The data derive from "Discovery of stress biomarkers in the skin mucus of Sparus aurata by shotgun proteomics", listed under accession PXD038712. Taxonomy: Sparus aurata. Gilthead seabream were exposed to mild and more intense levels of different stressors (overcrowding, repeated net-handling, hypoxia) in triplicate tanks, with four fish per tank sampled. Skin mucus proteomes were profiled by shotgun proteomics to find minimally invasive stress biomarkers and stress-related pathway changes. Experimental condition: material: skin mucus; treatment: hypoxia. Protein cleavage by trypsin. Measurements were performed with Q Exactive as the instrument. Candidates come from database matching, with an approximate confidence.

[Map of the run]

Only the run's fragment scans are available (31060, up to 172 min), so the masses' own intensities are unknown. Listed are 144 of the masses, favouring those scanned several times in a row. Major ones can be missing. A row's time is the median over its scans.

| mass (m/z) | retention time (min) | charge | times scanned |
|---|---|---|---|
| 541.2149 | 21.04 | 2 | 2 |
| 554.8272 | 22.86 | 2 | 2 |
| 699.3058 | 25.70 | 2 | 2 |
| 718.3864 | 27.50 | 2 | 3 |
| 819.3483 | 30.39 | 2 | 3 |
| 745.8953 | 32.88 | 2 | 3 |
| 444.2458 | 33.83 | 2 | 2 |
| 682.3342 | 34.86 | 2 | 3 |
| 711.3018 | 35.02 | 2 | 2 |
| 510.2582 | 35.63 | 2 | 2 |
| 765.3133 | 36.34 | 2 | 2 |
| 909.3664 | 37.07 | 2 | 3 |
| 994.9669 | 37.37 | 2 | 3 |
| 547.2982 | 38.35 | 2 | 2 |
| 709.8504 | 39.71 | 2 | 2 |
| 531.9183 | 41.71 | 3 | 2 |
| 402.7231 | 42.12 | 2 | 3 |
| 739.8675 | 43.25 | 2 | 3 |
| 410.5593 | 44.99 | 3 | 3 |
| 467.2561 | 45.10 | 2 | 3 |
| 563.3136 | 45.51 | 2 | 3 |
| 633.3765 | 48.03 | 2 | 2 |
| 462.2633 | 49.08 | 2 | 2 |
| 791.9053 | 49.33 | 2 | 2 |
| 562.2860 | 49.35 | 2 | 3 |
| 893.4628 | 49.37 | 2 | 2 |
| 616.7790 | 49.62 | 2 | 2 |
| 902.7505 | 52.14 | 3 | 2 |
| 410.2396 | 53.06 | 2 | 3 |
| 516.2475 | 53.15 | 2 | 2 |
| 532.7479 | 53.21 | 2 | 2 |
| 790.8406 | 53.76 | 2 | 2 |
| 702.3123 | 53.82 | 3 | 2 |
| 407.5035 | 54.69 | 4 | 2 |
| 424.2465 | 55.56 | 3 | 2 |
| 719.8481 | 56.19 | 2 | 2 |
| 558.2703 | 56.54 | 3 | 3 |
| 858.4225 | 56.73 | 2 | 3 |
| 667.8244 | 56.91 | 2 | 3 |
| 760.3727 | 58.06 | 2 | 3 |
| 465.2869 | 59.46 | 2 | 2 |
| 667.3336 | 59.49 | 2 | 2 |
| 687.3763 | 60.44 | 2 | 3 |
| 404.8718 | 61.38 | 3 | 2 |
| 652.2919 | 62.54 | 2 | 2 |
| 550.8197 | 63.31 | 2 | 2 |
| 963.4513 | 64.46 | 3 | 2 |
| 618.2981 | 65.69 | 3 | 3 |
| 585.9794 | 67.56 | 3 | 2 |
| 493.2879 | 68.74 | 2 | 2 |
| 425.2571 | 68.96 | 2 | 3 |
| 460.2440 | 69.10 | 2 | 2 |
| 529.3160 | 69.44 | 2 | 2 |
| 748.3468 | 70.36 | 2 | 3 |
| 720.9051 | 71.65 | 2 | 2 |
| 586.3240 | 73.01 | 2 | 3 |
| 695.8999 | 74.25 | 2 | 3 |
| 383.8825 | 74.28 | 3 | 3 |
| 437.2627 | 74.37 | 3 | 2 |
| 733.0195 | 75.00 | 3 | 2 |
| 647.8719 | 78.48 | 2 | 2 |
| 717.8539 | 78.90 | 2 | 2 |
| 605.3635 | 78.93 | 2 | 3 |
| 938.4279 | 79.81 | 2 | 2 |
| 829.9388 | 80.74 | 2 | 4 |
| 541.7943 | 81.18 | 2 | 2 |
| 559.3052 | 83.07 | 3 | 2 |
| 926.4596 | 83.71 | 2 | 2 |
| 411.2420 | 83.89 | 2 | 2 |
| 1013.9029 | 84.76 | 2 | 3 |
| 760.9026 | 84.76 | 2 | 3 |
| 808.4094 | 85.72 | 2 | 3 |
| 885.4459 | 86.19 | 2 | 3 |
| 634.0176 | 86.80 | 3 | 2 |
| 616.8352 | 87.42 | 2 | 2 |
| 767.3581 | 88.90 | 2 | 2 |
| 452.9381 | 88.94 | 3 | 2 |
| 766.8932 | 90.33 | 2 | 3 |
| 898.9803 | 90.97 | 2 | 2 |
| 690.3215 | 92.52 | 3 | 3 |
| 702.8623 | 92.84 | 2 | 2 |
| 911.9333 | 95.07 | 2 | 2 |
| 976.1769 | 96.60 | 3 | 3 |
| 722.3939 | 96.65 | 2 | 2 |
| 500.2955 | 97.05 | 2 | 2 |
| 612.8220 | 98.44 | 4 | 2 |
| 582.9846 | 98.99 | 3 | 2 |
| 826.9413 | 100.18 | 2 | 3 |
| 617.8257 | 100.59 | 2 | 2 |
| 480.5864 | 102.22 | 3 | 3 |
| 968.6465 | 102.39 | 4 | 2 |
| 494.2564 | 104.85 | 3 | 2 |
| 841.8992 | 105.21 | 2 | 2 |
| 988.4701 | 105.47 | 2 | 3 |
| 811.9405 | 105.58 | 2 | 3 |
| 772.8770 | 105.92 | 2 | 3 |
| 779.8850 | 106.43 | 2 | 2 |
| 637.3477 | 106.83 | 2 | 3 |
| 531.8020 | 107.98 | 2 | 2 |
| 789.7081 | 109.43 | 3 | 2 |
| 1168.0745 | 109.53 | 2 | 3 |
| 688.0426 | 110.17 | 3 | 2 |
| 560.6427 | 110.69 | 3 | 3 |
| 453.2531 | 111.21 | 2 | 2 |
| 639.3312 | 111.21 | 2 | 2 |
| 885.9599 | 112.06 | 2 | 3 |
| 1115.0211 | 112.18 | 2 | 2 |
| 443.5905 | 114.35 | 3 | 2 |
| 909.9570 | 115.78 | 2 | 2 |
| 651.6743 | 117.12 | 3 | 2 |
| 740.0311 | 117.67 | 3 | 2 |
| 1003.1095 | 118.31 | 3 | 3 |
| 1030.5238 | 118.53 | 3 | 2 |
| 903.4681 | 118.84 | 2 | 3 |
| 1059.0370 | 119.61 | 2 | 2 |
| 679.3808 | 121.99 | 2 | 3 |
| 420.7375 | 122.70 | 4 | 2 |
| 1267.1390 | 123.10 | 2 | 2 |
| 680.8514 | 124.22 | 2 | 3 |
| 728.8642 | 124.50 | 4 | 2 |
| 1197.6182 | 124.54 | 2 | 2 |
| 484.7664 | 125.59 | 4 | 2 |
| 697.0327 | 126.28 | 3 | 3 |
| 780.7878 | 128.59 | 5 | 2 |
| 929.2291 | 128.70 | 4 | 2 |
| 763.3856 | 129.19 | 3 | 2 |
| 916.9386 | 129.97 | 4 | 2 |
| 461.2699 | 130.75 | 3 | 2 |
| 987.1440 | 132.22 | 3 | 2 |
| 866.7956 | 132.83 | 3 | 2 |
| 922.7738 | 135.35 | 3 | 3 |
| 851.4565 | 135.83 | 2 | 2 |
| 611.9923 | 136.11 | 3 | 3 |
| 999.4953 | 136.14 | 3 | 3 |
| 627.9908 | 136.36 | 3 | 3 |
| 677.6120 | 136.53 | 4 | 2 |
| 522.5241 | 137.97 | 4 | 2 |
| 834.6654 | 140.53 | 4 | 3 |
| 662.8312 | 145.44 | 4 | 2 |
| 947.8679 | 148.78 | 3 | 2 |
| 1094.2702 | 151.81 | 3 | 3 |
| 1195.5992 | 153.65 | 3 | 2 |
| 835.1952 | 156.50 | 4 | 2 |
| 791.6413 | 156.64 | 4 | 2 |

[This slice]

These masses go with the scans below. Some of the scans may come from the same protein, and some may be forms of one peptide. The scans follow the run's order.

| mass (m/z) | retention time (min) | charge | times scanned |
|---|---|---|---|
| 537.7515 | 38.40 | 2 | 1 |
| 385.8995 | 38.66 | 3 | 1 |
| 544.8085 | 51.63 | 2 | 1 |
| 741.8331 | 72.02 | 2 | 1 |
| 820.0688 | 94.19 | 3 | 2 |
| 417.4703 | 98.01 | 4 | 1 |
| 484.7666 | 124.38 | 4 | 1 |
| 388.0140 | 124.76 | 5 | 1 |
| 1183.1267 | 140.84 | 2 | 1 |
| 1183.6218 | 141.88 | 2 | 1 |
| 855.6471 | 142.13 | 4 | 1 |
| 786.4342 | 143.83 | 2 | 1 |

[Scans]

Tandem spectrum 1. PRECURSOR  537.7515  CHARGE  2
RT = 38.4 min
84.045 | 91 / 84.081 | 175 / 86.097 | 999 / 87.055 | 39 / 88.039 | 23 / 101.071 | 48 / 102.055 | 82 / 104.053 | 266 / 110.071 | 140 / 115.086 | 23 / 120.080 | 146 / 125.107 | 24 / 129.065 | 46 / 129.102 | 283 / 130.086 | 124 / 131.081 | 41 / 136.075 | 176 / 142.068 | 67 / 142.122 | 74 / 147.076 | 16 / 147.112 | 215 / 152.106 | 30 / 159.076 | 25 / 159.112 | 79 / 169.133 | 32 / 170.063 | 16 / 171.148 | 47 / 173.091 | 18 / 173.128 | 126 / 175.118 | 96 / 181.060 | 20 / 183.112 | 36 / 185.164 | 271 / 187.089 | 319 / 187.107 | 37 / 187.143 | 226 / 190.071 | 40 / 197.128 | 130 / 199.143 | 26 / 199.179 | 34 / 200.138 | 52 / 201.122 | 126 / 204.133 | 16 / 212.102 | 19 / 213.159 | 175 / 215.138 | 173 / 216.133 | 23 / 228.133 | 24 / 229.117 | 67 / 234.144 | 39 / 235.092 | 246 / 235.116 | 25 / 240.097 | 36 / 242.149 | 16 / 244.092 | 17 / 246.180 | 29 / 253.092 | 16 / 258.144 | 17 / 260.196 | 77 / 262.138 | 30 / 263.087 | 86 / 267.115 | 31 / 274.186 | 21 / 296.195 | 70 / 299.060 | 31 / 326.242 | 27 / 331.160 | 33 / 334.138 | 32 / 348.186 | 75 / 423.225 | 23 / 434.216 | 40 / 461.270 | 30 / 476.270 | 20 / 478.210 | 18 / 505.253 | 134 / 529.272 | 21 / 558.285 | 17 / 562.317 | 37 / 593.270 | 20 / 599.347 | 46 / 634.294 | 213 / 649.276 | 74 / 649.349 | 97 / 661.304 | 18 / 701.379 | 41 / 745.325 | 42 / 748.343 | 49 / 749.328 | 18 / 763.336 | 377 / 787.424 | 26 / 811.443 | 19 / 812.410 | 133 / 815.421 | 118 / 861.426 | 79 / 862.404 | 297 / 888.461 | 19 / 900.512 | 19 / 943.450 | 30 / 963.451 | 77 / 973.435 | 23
Sequence: MMYSTLNSK (high, 99%)
Fragment assignments: 86.097 is imm(L/I) | 129.102 is y1-H2O | 104.053 is imm(M) | 235.092 is a2 | 147.112 is y1 | 136.075 is imm(Y) | 84.081 is imm(K-NH3) | 812.410 is y7 | 130.086 is y1-NH3 | 649.349 is y6 | 263.087 is b2 | 348.186 is y3 | 234.144 is y2 | 87.055 is imm(N) | 562.317 is y5 | 331.160 is y3-NH3 | 461.270 is y4 | 943.450 is y8 | 216.133 is y2-H2O

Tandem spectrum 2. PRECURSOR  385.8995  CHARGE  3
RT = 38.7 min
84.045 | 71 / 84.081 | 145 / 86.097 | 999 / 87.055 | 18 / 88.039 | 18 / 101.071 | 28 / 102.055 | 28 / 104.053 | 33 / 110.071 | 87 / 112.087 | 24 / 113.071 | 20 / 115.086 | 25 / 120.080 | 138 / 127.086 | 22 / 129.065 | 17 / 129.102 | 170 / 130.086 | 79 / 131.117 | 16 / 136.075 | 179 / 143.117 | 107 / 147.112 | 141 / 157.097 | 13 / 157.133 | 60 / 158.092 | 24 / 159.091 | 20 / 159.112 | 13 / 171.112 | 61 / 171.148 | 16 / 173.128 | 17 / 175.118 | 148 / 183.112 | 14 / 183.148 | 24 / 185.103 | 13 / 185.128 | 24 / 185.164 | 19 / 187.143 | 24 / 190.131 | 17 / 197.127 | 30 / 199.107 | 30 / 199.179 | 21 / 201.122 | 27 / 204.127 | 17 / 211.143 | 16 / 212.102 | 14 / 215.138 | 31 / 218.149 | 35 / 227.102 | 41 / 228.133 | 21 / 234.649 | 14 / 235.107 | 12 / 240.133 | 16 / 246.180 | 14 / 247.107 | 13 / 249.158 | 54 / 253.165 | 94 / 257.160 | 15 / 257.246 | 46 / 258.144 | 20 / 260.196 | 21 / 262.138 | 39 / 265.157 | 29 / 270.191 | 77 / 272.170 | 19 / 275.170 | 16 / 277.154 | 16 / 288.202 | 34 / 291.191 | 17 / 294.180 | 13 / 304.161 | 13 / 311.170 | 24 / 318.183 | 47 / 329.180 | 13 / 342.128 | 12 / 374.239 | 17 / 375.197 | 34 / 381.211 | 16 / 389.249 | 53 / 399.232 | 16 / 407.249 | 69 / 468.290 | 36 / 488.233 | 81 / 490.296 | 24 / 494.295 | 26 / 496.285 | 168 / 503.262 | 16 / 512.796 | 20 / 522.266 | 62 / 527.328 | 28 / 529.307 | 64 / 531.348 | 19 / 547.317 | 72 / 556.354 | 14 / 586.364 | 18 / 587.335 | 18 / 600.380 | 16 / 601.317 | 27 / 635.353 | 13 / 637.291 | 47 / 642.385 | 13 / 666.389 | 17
Sequence: IRPEIGTTIR (high, 99%)
Fragment assignments: 86.097 is imm(L/I) | 496.285 is b4 | 175.118 is y1 | 253.165 is b2-NH3 | 270.191 is b2 | 547.317 is y5 | 84.045 is imm(E-H2O) | 529.307 is y5-H2O | 389.249 is y3 | 468.290 is a4 | 288.202 is y2 | 265.157 is y5-H2O²⁺ | 102.055 is imm(E) | 112.087 is imm(R-NH3) | 158.092 is y1-NH3 | 490.296 is y4 | 127.086 is b2-NH3²⁺ | 512.796 is y9-H2O²⁺ | 666.389 is b6 | 240.133 is b4-NH3²⁺ | 642.385 is y6-H2O
Probable co-eluting peptide: LRHIDFAER, 3+, precursor 386.21. Ions: 304.161 is y2 | 375.197 is y3 | 407.249 is b3 | 522.266 is y4 | 637.291 is y5

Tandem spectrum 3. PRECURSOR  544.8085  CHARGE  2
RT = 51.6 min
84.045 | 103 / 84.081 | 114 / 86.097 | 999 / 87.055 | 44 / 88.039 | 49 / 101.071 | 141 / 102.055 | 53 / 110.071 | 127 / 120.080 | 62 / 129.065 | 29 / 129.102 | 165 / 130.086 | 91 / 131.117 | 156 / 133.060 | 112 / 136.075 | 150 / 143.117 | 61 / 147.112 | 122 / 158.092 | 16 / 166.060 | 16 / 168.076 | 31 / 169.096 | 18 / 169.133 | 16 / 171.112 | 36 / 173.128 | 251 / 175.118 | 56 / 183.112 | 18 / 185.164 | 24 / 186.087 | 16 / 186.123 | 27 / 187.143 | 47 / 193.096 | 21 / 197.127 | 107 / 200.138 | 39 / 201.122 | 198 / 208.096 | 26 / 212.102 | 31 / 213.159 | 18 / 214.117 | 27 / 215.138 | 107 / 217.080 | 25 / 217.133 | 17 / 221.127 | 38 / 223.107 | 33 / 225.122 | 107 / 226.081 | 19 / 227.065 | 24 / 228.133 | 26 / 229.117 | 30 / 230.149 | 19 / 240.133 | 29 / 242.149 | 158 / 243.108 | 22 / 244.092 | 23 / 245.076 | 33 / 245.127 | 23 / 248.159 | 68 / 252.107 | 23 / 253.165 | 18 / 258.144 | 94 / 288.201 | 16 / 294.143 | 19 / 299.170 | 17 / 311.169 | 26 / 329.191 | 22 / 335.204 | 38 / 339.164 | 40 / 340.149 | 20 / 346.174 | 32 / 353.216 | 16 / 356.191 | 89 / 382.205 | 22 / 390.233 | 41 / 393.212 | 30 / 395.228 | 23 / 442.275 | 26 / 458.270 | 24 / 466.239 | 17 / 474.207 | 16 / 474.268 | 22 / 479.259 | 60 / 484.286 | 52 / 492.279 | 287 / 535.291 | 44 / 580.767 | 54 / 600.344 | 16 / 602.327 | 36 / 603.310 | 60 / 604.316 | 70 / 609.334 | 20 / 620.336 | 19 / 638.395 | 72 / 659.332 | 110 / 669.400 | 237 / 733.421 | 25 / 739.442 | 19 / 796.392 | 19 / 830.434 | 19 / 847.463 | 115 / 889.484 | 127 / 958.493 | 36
Sequence: IQNIQPFTK (high, 99%)
Fragment assignments: 86.097 is imm(L/I) | 492.279 is y4 | 129.102 is y1-H2O | 242.149 is b2 | 101.071 is imm(Q) | 147.112 is y1 | 847.463 is y7 | 84.081 is imm(K-NH3) | 225.122 is b2-NH3 | 84.045 is imm(Q-NH3) | 130.086 is y1-NH3 | 356.191 is b3 | 248.159 is y2 | 120.080 is imm(F) | 479.259 is y8-H2O²⁺ | 603.310 is y5-NH3 | 87.055 is imm(N) | 339.164 is b3-NH3 | 958.493 is y8-NH3 | 602.327 is y5-H2O | 346.174 is int PFT | 733.421 is y6 | 395.228 is y3 | 474.268 is y4-H2O | 230.149 is y2-H2O | 830.434 is y7-NH3 | 620.336 is y5

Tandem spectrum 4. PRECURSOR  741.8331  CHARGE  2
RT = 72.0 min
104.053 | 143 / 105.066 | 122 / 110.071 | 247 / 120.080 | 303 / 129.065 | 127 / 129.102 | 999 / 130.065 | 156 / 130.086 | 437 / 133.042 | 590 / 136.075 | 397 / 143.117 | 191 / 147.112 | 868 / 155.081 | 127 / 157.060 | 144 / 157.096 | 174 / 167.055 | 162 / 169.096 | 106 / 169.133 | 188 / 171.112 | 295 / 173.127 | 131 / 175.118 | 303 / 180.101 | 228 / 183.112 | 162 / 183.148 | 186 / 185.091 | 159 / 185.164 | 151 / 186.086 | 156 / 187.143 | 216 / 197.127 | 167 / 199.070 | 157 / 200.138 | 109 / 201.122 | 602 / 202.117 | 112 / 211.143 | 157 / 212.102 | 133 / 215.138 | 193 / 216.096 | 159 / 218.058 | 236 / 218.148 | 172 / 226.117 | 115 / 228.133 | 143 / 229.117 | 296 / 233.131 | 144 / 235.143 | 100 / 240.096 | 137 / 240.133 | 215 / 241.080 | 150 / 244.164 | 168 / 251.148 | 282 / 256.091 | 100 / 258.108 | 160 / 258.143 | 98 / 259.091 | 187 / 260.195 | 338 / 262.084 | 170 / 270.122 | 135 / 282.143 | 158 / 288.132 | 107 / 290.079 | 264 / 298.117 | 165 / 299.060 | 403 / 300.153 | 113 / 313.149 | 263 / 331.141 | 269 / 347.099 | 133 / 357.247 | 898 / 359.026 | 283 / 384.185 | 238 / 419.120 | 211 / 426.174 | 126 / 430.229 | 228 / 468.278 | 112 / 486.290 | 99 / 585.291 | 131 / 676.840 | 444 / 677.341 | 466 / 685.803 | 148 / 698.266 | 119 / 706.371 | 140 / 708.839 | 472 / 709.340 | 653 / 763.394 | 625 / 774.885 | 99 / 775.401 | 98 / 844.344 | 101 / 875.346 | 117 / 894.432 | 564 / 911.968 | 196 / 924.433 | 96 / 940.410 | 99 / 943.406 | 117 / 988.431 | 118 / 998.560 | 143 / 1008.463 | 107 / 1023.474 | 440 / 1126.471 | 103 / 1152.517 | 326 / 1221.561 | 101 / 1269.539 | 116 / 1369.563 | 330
Sequence: IGC[Carbamidomethyl]EEMGGYEPLK (high, 99%)
Fragment assignments: 129.102 is y1-H2O | 357.247 is y3 | 147.112 is y1 | 763.394 is y7 | 133.042 is imm(C(cam)) | 894.432 is y8 | 1023.474 is y9 | 130.086 is y1-NH3 | 136.075 is imm(Y) | 260.195 is y2 | 1369.563 is y12 | 1152.517 is y10 | 171.112 is b2 | 331.141 is b3 | 419.120 is int C[Carbamidomethyl]EE | 143.117 is a2 | 104.053 is imm(M) | 706.371 is y6 | 347.099 is int GC[Carbamidomethyl]E | 468.278 is y4-H2O | 486.290 is y4

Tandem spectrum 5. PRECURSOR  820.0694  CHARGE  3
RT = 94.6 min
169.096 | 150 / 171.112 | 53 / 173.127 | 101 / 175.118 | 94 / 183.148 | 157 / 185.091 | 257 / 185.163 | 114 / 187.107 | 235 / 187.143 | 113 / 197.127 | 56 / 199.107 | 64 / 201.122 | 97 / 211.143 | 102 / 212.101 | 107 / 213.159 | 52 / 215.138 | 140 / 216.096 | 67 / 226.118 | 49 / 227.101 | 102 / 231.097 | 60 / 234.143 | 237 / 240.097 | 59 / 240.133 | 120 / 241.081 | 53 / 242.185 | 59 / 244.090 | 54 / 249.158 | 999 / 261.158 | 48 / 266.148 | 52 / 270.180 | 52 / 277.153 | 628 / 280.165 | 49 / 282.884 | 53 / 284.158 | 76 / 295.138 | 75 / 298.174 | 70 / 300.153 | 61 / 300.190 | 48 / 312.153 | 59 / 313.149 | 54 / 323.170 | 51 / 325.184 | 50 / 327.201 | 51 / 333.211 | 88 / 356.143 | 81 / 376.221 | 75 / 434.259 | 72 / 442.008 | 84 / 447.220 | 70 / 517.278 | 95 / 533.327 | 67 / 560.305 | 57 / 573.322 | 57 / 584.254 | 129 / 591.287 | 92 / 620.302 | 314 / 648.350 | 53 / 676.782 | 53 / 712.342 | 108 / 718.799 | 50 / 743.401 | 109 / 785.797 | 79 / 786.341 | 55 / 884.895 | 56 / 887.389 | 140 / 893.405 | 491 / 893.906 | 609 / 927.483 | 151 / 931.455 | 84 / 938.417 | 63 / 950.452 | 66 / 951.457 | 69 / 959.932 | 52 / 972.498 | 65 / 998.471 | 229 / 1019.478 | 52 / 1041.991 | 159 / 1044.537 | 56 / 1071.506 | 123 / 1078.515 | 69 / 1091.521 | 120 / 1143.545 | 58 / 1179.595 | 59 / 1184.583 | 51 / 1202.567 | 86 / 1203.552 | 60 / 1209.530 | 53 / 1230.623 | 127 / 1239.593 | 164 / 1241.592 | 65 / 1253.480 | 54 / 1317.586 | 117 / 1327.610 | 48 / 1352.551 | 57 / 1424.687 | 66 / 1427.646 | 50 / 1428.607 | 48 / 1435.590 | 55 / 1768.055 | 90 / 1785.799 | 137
Sequence: YLVSPLPEEIDHNSSEDVTVSK (high, 99%)
Fragment assignments: 249.158 is a2 | 277.153 is b2 | 893.906 is y16²⁺ M+1 | 893.405 is y16²⁺ | 234.143 is y2 | 998.471 is y18²⁺ | 1041.991 is y19²⁺ | 1785.799 is y16 | 584.254 is int PEEID | 1091.521 is y20²⁺ | 1317.586 is y12 | 333.211 is y3 | 1202.567 is y11 | 356.143 is int PEE | 284.158 is int VSP | 376.221 is b3 | 434.259 is y4 | 298.174 is int SPL | 951.457 is y9 | 533.327 is y5 | 560.305 is b5 | 884.895 is y16-NH3²⁺ | 648.350 is y6 | 266.148 is int VSP-H2O | 280.165 is int SPL-H2O | 300.190 is int LVS

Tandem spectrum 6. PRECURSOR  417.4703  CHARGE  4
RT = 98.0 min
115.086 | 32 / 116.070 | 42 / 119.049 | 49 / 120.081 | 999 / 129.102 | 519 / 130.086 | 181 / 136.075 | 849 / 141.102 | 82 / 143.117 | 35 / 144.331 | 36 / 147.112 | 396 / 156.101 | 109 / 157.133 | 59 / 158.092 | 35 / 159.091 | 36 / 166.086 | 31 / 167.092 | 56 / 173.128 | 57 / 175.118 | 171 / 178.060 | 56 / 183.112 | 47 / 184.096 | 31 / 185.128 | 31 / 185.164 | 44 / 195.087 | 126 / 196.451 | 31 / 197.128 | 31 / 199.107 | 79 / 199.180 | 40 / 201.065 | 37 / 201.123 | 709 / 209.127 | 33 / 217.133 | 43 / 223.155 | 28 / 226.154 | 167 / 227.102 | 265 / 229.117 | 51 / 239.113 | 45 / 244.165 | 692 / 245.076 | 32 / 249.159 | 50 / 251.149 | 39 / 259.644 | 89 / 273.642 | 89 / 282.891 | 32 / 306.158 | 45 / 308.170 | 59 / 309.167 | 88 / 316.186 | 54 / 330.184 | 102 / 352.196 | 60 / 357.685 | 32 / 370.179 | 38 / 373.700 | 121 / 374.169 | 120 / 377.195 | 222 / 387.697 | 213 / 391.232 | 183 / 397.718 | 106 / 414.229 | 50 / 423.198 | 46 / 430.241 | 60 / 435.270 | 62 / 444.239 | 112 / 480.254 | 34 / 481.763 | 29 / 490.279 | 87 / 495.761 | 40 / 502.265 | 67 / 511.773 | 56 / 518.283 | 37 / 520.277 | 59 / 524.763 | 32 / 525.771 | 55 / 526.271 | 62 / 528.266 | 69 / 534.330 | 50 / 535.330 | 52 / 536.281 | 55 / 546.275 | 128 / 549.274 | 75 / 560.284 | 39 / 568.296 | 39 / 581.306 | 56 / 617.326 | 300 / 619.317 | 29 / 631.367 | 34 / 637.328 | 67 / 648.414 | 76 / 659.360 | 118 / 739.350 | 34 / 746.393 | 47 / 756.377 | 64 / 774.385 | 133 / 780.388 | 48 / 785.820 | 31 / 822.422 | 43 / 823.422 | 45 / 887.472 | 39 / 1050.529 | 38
Sequence: DIGHITHLYPEFPK (high, 99%)
Fragment assignments: 120.081 is imm(F) | 136.075 is imm(Y) | 201.123 is a2 | 244.165 is y2 | 129.102 is y1-H2O | 147.112 is y1 | 617.326 is y5 | 227.102 is int PE | 387.697 is b7²⁺ | 391.232 is y3 | 130.086 is y1-NH3 | 226.154 is y2-H2O | 774.385 is b7 | 195.087 is int GH | 374.169 is int PEF | 444.239 is b8²⁺ | 309.167 is y5²⁺ | 199.107 is int PE-CO | 637.328 is b6 | 502.265 is y4-H2O | 756.377 is b7-H2O | 526.271 is b9²⁺ M+1 | 352.196 is int HIT | 520.277 is y4 | 308.170 is int IGH | 167.092 is int GH-CO | 525.771 is b9²⁺ | 536.281 is b5 | 229.117 is b2 | 780.388 is y6 | 746.393 is a7 | 423.198 is b4 | 239.113 is int TH | 251.149 is int HI | 887.472 is b8 | 1050.529 is b9 | 480.254 is y12³⁺ | 619.317 is b6-H2O | 223.155 is int HI-CO

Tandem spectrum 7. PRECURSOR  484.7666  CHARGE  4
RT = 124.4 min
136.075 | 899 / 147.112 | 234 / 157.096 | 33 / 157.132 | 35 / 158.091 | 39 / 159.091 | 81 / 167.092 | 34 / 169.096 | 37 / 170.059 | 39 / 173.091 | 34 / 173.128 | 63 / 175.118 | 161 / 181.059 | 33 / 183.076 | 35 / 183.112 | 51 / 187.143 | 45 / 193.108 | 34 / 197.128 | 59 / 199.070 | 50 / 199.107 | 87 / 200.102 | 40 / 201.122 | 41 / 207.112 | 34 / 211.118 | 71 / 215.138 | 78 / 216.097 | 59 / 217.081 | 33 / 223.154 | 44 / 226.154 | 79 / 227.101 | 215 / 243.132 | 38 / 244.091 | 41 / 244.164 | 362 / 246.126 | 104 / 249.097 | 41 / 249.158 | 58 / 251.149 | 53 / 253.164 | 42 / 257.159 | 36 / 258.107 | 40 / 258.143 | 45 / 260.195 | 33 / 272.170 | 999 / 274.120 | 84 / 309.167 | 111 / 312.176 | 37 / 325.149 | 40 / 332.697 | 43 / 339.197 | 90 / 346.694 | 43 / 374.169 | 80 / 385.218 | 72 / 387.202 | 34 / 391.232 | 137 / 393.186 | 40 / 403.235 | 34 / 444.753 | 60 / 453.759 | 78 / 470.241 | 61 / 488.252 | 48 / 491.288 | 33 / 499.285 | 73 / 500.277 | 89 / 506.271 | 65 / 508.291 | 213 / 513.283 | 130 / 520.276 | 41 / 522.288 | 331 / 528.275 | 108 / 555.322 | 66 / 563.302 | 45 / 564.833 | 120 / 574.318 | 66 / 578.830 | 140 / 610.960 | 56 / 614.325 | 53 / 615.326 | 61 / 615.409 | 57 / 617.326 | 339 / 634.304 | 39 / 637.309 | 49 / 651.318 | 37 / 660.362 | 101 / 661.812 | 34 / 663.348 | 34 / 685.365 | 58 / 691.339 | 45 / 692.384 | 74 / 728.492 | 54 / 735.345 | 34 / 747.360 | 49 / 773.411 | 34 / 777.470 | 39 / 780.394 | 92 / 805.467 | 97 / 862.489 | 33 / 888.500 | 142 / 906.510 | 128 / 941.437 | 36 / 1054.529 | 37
Compared with scan 6, this peptide measures about 269.19 Da heavier. The peaks in common include that scan's y1, y2, y3, y4, y5, y5²⁺ and y6. Moved by the same mass, divided by the ion's charge: that scan's b4 to 692.384 (b6 here), b5 to 805.467 (b7 here), b6 to 906.510 (b8 here), b7²⁺ to 522.288 (b9²⁺ here), b8²⁺ to 578.830 (b10²⁺ here).
Sequence: IRDIGHITHLYPEFPK (high, 99%)
Fragment assignments: 136.075 is imm(Y) | 244.164 is y2 | 617.326 is y5 | 522.288 is b9²⁺ | 147.112 is y1 | 227.101 is int PE | 888.500 is b8-H2O | 578.830 is b10²⁺ | 391.232 is y3 | 513.283 is b9-H2O²⁺ | 906.510 is b8 | 309.167 is y5²⁺ | 660.362 is b11²⁺ | 805.467 is b7 | 780.394 is y6 | 199.107 is int PE-CO | 374.169 is int PEF | 226.154 is y2-H2O | 215.138 is int IT | 453.759 is b8²⁺ | 692.384 is b6 | 385.218 is b3 | 555.322 is b5 | 444.753 is b8-H2O²⁺ | 197.128 is int IT-H2O | 251.149 is int HI | 614.325 is y10-NH3²⁺ | 187.143 is int IT-CO | 223.154 is int HI-CO | 346.694 is b6²⁺ | 253.164 is b2-NH3 | 520.276 is y4 | 777.470 is a7 | 403.235 is b7²⁺ | 773.411 is b13²⁺
Probable co-eluting peptide: C[Carbamidomethyl]ILTYLAQVDPR, 3+, precursor 483.59. Ions: 175.118 is y1 | 272.170 is y2 | 274.120 is b2 | 387.202 is b3 | 488.252 is b4 | 651.318 is b5 | 685.365 is y6

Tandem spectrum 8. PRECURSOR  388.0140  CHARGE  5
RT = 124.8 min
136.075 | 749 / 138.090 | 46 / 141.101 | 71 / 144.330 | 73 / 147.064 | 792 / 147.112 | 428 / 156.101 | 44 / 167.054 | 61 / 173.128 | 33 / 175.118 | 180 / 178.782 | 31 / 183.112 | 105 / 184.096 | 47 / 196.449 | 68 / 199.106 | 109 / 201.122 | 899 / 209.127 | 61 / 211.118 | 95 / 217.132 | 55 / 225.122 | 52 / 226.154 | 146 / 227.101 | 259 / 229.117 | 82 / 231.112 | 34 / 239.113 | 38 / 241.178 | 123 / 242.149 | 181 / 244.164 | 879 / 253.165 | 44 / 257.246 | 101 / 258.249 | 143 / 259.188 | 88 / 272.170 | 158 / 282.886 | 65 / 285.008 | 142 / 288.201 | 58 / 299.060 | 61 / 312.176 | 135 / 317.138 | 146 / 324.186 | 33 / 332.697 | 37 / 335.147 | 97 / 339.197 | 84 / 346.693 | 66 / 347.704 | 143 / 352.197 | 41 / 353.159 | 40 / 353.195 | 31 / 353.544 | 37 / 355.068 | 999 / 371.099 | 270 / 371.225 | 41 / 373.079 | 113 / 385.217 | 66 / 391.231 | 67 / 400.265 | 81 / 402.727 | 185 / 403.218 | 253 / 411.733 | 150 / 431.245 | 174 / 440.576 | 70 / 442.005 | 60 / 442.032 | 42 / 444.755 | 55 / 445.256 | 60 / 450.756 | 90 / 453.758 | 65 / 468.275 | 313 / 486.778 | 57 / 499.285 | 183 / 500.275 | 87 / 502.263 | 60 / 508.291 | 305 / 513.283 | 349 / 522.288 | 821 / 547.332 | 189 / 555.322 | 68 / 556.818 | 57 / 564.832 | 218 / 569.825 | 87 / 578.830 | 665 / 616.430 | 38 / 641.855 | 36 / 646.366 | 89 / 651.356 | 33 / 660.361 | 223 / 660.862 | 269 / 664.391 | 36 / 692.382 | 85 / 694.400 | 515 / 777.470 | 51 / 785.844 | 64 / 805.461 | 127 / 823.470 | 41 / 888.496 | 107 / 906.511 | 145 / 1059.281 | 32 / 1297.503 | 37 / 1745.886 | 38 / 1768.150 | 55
Same neutral mass as scan 7, at another charge and at about the same time. Recurring here: that scan's b8, b8²⁺, b9²⁺, b10²⁺, b11²⁺, y1, y2 and y3.
Sequence: IRDIGHITHLYPEFPK (high, 99%)
Fragment assignments: 244.164 is y2 | 522.288 is b9²⁺ | 136.075 is imm(Y) | 578.830 is b10²⁺ | 147.112 is y1 | 513.283 is b9-H2O²⁺ | 660.862 is b11²⁺ M+1 | 660.361 is b11²⁺ | 226.154 is y2-H2O | 906.511 is b8 | 805.461 is b7 | 888.496 is b8-H2O | 569.825 is b10-H2O²⁺ | 692.382 is b6 | 440.576 is b11³⁺ | 555.322 is b5 | 391.231 is y3 | 346.693 is b6²⁺ | 385.217 is b3 | 453.758 is b8²⁺ | 445.256 is b8-H2O²⁺ M+1 | 502.263 is y4-H2O | 444.755 is b8-H2O²⁺ | 777.470 is a7 | 253.165 is b2-NH3 | 352.197 is int HIT | 651.356 is b11-H2O²⁺

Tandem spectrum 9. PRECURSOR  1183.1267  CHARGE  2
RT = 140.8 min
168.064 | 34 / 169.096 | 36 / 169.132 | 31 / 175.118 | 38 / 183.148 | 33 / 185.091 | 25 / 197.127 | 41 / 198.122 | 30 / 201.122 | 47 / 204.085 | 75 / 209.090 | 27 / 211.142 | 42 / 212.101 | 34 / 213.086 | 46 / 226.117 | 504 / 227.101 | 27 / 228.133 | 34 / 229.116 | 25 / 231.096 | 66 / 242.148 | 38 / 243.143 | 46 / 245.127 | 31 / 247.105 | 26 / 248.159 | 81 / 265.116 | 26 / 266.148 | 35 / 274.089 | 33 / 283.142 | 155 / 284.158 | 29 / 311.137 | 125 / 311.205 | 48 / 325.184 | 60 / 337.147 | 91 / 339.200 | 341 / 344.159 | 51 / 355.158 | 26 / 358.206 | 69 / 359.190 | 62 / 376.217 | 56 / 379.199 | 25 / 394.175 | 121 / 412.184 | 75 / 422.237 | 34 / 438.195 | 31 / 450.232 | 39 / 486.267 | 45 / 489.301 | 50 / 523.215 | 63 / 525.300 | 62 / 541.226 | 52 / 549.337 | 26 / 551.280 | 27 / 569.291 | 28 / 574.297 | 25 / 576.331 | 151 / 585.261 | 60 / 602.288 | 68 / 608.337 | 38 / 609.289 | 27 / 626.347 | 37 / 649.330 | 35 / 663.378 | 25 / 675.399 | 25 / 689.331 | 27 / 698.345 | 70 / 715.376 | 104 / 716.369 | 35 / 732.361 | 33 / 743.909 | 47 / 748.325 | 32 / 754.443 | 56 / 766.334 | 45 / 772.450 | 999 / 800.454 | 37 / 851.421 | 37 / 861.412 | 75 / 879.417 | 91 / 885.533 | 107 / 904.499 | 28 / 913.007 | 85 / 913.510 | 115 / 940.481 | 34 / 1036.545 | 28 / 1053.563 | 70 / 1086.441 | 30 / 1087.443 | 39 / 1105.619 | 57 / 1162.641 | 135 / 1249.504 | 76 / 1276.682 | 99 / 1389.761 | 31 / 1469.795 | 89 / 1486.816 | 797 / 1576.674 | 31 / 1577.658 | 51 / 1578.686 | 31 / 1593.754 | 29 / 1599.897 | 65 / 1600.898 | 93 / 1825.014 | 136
Sequence: FYTEPQLPLNGGYIPVSLQTK (high, 99%)
Fragment assignments: 772.450 is y7 | 1486.816 is y14 | 226.117 is int PQ | 339.200 is int PQL | 283.142 is a2 | 576.331 is y5 | 1825.014 is y17 | 1162.641 is y11 | 311.137 is b2 | 394.175 is b3-H2O | 913.510 is y17²⁺ M+1 | 885.533 is y8 | 1276.682 is y12 | 1600.898 is y15 M+1 | 337.147 is int EPQ-H2O | 879.417 is b7 | 1469.795 is y14-NH3 | 913.007 is y17²⁺ | 248.159 is y2 | 412.184 is b3 | 861.412 is b7-H2O | 358.206 is y3-H2O | 602.288 is int PLNGGY | 231.096 is int TE | 1599.897 is y15 | 523.215 is b4-H2O | 359.190 is y3-NH3 | 525.300 is int PVSLQ | 325.184 is int PLN | 1105.619 is y10 | 754.443 is y7-H2O | 376.217 is y3 | 541.226 is b4 | 489.301 is y4 | 743.909 is y14²⁺ | 201.122 is int SL | 213.086 is int TE-H2O | 766.334 is b6 | 211.142 is int LP | 197.127 is int PV | 242.148 is int QL | 851.421 is a7 | 800.454 is y15²⁺ | 626.347 is int PVSLQT | 266.148 is int PVS-H2O | 228.133 is int LN | 183.148 is int LP-CO | 748.325 is b6-H2O | 169.132 is int PV-CO | 1389.761 is y13 | 198.122 is int PQ-CO | 284.158 is int PVS | 904.499 is y17-NH3²⁺ | 209.090 is int EP-H2O | 227.101 is int EP | 355.158 is int EPQ | 549.337 is int PQLPL | 247.105 is int YT-H2O | 265.116 is int YT | 663.378 is int PQLPLN | 675.399 is y6

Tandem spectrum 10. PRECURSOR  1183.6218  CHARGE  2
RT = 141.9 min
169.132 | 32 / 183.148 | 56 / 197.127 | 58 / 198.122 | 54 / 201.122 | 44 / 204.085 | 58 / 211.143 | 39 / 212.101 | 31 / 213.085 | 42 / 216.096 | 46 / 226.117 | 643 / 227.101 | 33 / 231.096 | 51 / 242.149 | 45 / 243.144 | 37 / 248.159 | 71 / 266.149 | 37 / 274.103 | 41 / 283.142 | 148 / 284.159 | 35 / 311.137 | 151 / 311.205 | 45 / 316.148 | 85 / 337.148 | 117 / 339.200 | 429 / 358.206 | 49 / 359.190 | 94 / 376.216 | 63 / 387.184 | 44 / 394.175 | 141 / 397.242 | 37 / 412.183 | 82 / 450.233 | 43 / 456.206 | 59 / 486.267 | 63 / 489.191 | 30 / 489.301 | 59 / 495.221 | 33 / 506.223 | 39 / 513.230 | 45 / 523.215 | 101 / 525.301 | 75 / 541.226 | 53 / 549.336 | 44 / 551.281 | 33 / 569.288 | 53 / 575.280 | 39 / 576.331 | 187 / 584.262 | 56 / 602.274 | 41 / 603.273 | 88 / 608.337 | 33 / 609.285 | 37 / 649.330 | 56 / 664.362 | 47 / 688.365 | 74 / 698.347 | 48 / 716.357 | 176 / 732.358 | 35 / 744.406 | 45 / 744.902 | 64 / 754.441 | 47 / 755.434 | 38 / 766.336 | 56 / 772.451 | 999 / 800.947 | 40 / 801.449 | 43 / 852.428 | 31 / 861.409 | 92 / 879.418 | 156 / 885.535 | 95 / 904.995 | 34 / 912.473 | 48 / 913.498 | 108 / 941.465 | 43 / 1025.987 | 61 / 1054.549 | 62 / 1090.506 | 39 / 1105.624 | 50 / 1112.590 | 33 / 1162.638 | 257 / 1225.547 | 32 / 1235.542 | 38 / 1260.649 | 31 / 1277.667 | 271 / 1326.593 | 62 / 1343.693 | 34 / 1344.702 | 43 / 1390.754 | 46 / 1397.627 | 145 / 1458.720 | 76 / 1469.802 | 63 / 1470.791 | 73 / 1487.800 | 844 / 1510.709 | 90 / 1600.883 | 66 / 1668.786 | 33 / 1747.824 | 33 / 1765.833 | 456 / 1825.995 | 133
Against scan 9, this peptide measures about 0.99 Da heavier. The peaks in common include scan 9's y2, y3, y4, y5, y7, y8, y10 and y11. Moved by the same mass, divided by the ion's charge: scan 9's y12 to 1277.667, y13 to 1390.754, y14 to 1487.800, y14²⁺ to 744.406, y15 to 1600.883.
Sequence: FYTEPQLPLN[Deamidated]GGYIPVSLQTK (high, 99%)
Fragment assignments: 772.451 is y7 | 1487.800 is y14 | 226.117 is int PQ | 339.200 is int PQL | 1277.667 is y12 | 1162.638 is y11 | 576.331 is y5 | 879.418 is b7 | 311.137 is b2 | 283.142 is a2 | 394.175 is b3-H2O | 1825.995 is y17 | 913.498 is y17²⁺ | 523.215 is b4-H2O | 885.535 is y8 | 359.190 is y3-NH3 | 861.409 is b7-H2O | 603.273 is int PLN[Deamidated]GGY | 412.183 is b3 | 525.301 is int PVSLQ | 248.159 is y2 | 1600.883 is y15 | 744.902 is y14²⁺ M+1 | 1469.802 is y14-H2O | 376.216 is y3 | 489.301 is y4 | 456.206 is int TEPQ | 197.127 is int PV | 183.148 is int LP-CO | 766.336 is b6 | 198.122 is int PQ-CO | 541.226 is b4 | 231.096 is int TE | 1105.624 is y10 | 358.206 is y3-H2O | 754.441 is y7-H2O | 664.362 is int PQLPLN[Deamidated] | 1390.754 is y13 | 744.406 is y14²⁺ | 513.230 is a4 | 242.149 is int QL | 549.336 is int PQLPL | 201.122 is int SL | 801.449 is y15²⁺ M+1 | 213.085 is int TE-H2O | 800.947 is y15²⁺ | 211.143 is int LP | 397.242 is int IPVS | 266.149 is int PVS-H2O | 284.159 is int PVS | 904.995 is y17-NH3²⁺ | 227.101 is int EP | 169.132 is int PV-CO | 1260.649 is y12-NH3

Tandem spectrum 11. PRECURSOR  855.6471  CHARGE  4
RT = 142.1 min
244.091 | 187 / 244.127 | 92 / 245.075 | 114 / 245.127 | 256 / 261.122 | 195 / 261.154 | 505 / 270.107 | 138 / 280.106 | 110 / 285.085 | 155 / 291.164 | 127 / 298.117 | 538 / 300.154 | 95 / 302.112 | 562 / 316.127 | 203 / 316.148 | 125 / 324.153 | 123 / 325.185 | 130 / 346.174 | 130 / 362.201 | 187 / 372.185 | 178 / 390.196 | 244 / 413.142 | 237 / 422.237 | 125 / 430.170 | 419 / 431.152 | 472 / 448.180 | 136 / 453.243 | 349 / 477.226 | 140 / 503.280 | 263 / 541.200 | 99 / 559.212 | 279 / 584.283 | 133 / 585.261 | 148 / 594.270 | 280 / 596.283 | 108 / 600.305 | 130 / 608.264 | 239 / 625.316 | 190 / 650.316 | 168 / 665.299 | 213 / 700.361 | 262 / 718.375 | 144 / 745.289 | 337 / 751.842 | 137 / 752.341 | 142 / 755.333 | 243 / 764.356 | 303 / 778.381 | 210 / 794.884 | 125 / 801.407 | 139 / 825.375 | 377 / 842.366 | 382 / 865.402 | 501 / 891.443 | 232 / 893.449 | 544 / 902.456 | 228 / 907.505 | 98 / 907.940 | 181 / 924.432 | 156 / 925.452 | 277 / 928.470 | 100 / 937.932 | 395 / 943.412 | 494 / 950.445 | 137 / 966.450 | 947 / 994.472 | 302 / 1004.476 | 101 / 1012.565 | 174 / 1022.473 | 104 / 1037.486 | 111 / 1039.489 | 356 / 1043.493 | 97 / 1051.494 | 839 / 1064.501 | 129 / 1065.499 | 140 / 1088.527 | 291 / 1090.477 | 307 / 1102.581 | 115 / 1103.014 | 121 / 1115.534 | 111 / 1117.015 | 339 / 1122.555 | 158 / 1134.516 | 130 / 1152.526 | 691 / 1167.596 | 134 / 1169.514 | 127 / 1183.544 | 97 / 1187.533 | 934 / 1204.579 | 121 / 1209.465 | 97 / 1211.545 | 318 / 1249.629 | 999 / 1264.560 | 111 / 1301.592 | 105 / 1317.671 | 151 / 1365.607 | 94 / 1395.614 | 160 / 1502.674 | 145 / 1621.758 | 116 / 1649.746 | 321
Sequence: GTEPEPRDDTLPGHFPGAINMPFTSFMDASGK (high, 99%)
Fragment assignments: 1187.533 is y11 | 1051.494 is b20²⁺ | 943.412 is y9 | 937.932 is b18²⁺ | 842.366 is y8 | 825.375 is b15²⁺ | 453.243 is int PGAIN | 1117.015 is b21²⁺ | 1649.746 is b15 | 1211.545 is b11 | 1090.477 is y10 | 994.472 is b19²⁺ | 594.270 is y11²⁺ | 755.333 is y7 | 608.264 is y6 | 362.201 is y4 | 585.261 is y11-H2O²⁺ | 1502.674 is b14 | 752.341 is b14²⁺ M+1 | 477.226 is y5 | 270.107 is b3-H2O | 751.842 is b14²⁺ | 584.283 is int PGAINM | 346.174 is int PFT | 291.164 is y3 | 1169.514 is y11-H2O | 324.153 is int PEP | 1621.758 is a15 | 1183.544 is a11 | 1365.607 is b13

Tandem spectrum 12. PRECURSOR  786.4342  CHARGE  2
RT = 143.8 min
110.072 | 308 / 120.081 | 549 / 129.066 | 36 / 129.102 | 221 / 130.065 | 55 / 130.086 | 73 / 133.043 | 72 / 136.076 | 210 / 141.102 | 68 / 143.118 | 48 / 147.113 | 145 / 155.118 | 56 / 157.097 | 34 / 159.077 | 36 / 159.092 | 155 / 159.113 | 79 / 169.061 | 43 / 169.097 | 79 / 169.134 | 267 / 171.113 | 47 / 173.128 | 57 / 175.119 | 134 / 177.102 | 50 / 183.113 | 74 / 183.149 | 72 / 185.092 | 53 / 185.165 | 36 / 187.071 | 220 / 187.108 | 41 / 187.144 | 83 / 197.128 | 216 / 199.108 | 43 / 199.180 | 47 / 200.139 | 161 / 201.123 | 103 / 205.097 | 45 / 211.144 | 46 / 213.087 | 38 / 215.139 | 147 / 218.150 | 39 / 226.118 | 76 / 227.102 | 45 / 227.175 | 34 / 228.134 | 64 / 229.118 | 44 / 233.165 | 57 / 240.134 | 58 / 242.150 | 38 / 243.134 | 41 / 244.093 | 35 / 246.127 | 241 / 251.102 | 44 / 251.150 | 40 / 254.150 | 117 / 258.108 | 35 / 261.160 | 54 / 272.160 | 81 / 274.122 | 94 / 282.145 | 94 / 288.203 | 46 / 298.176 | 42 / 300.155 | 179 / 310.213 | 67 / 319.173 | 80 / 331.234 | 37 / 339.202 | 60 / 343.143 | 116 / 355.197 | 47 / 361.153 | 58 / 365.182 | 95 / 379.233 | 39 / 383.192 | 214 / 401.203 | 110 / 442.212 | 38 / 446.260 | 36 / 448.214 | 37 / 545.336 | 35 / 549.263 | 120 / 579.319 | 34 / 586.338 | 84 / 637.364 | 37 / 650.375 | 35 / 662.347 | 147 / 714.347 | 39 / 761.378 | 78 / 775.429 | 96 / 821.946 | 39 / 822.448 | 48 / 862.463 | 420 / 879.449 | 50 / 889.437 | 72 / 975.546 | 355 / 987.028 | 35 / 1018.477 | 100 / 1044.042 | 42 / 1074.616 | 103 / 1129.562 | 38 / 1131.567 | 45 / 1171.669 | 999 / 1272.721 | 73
Sequence: EGLTPVLSLLTEGSR (high, 99%)
Fragment assignments: 1171.669 is y11 | 862.463 is y8 | 975.546 is y9 | 187.071 is b2 | 383.192 is b4-H2O | 300.155 is b3 | 662.347 is y6 | 175.119 is y1 | 549.263 is y5 | 401.203 is b4 | 1074.616 is y10 | 775.429 is y7 | 282.145 is b3-H2O | 586.338 is y11²⁺ | 272.160 is a3 | 319.173 is y3 | 1272.721 is y12 | 310.213 is int PVL | 169.061 is b2-H2O | 298.176 is int TPV | 448.214 is y4 | 159.077 is a2 | 579.319 is b6-H2O

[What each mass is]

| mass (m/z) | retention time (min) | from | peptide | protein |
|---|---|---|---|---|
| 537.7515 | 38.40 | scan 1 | MMYSTLNSK | stat6 |
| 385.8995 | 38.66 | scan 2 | IRPEIGTTIR | RIC8B |
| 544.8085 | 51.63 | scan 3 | IQNIQPFTK | stat6 |
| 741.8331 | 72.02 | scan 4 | IGC[Carbamidomethyl]EEMGGYEPLK | PDPK1 |
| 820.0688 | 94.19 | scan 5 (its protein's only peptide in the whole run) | YLVSPLPEEIDHNSSEDVTVSK | clic2 (rests on one peptide) |
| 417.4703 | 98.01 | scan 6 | DIGHITHLYPEFPK | stat6 |
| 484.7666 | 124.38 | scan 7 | IRDIGHITHLYPEFPK | stat6 |
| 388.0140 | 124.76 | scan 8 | IRDIGHITHLYPEFPK | stat6 |
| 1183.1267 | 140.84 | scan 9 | FYTEPQLPLNGGYIPVSLQTK | stat6 |
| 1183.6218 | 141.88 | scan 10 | FYTEPQLPLN[Deamidated]GGYIPVSLQTK | stat6 |
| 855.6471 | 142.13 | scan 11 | GTEPEPRDDTLPGHFPGAINMPFTSFMDASGK | TST |
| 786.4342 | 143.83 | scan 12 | EGLTPVLSLLTEGSR | RIC8B |

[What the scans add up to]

- Scans 1, 3, 6, 7, 8, 9 and 10: 5 peptides of Signal transducer and activator of transcription (stat6, A0A671XTV0). These scans cover residues 473-481, 608-616, 628-643 and 650-670 of its 759 residues.
- Scans 2 and 12: 2 peptides of Synembryn (RIC8B, A0A671XRK8). These scans cover residues 344-358 and 380-389 of its 542 residues.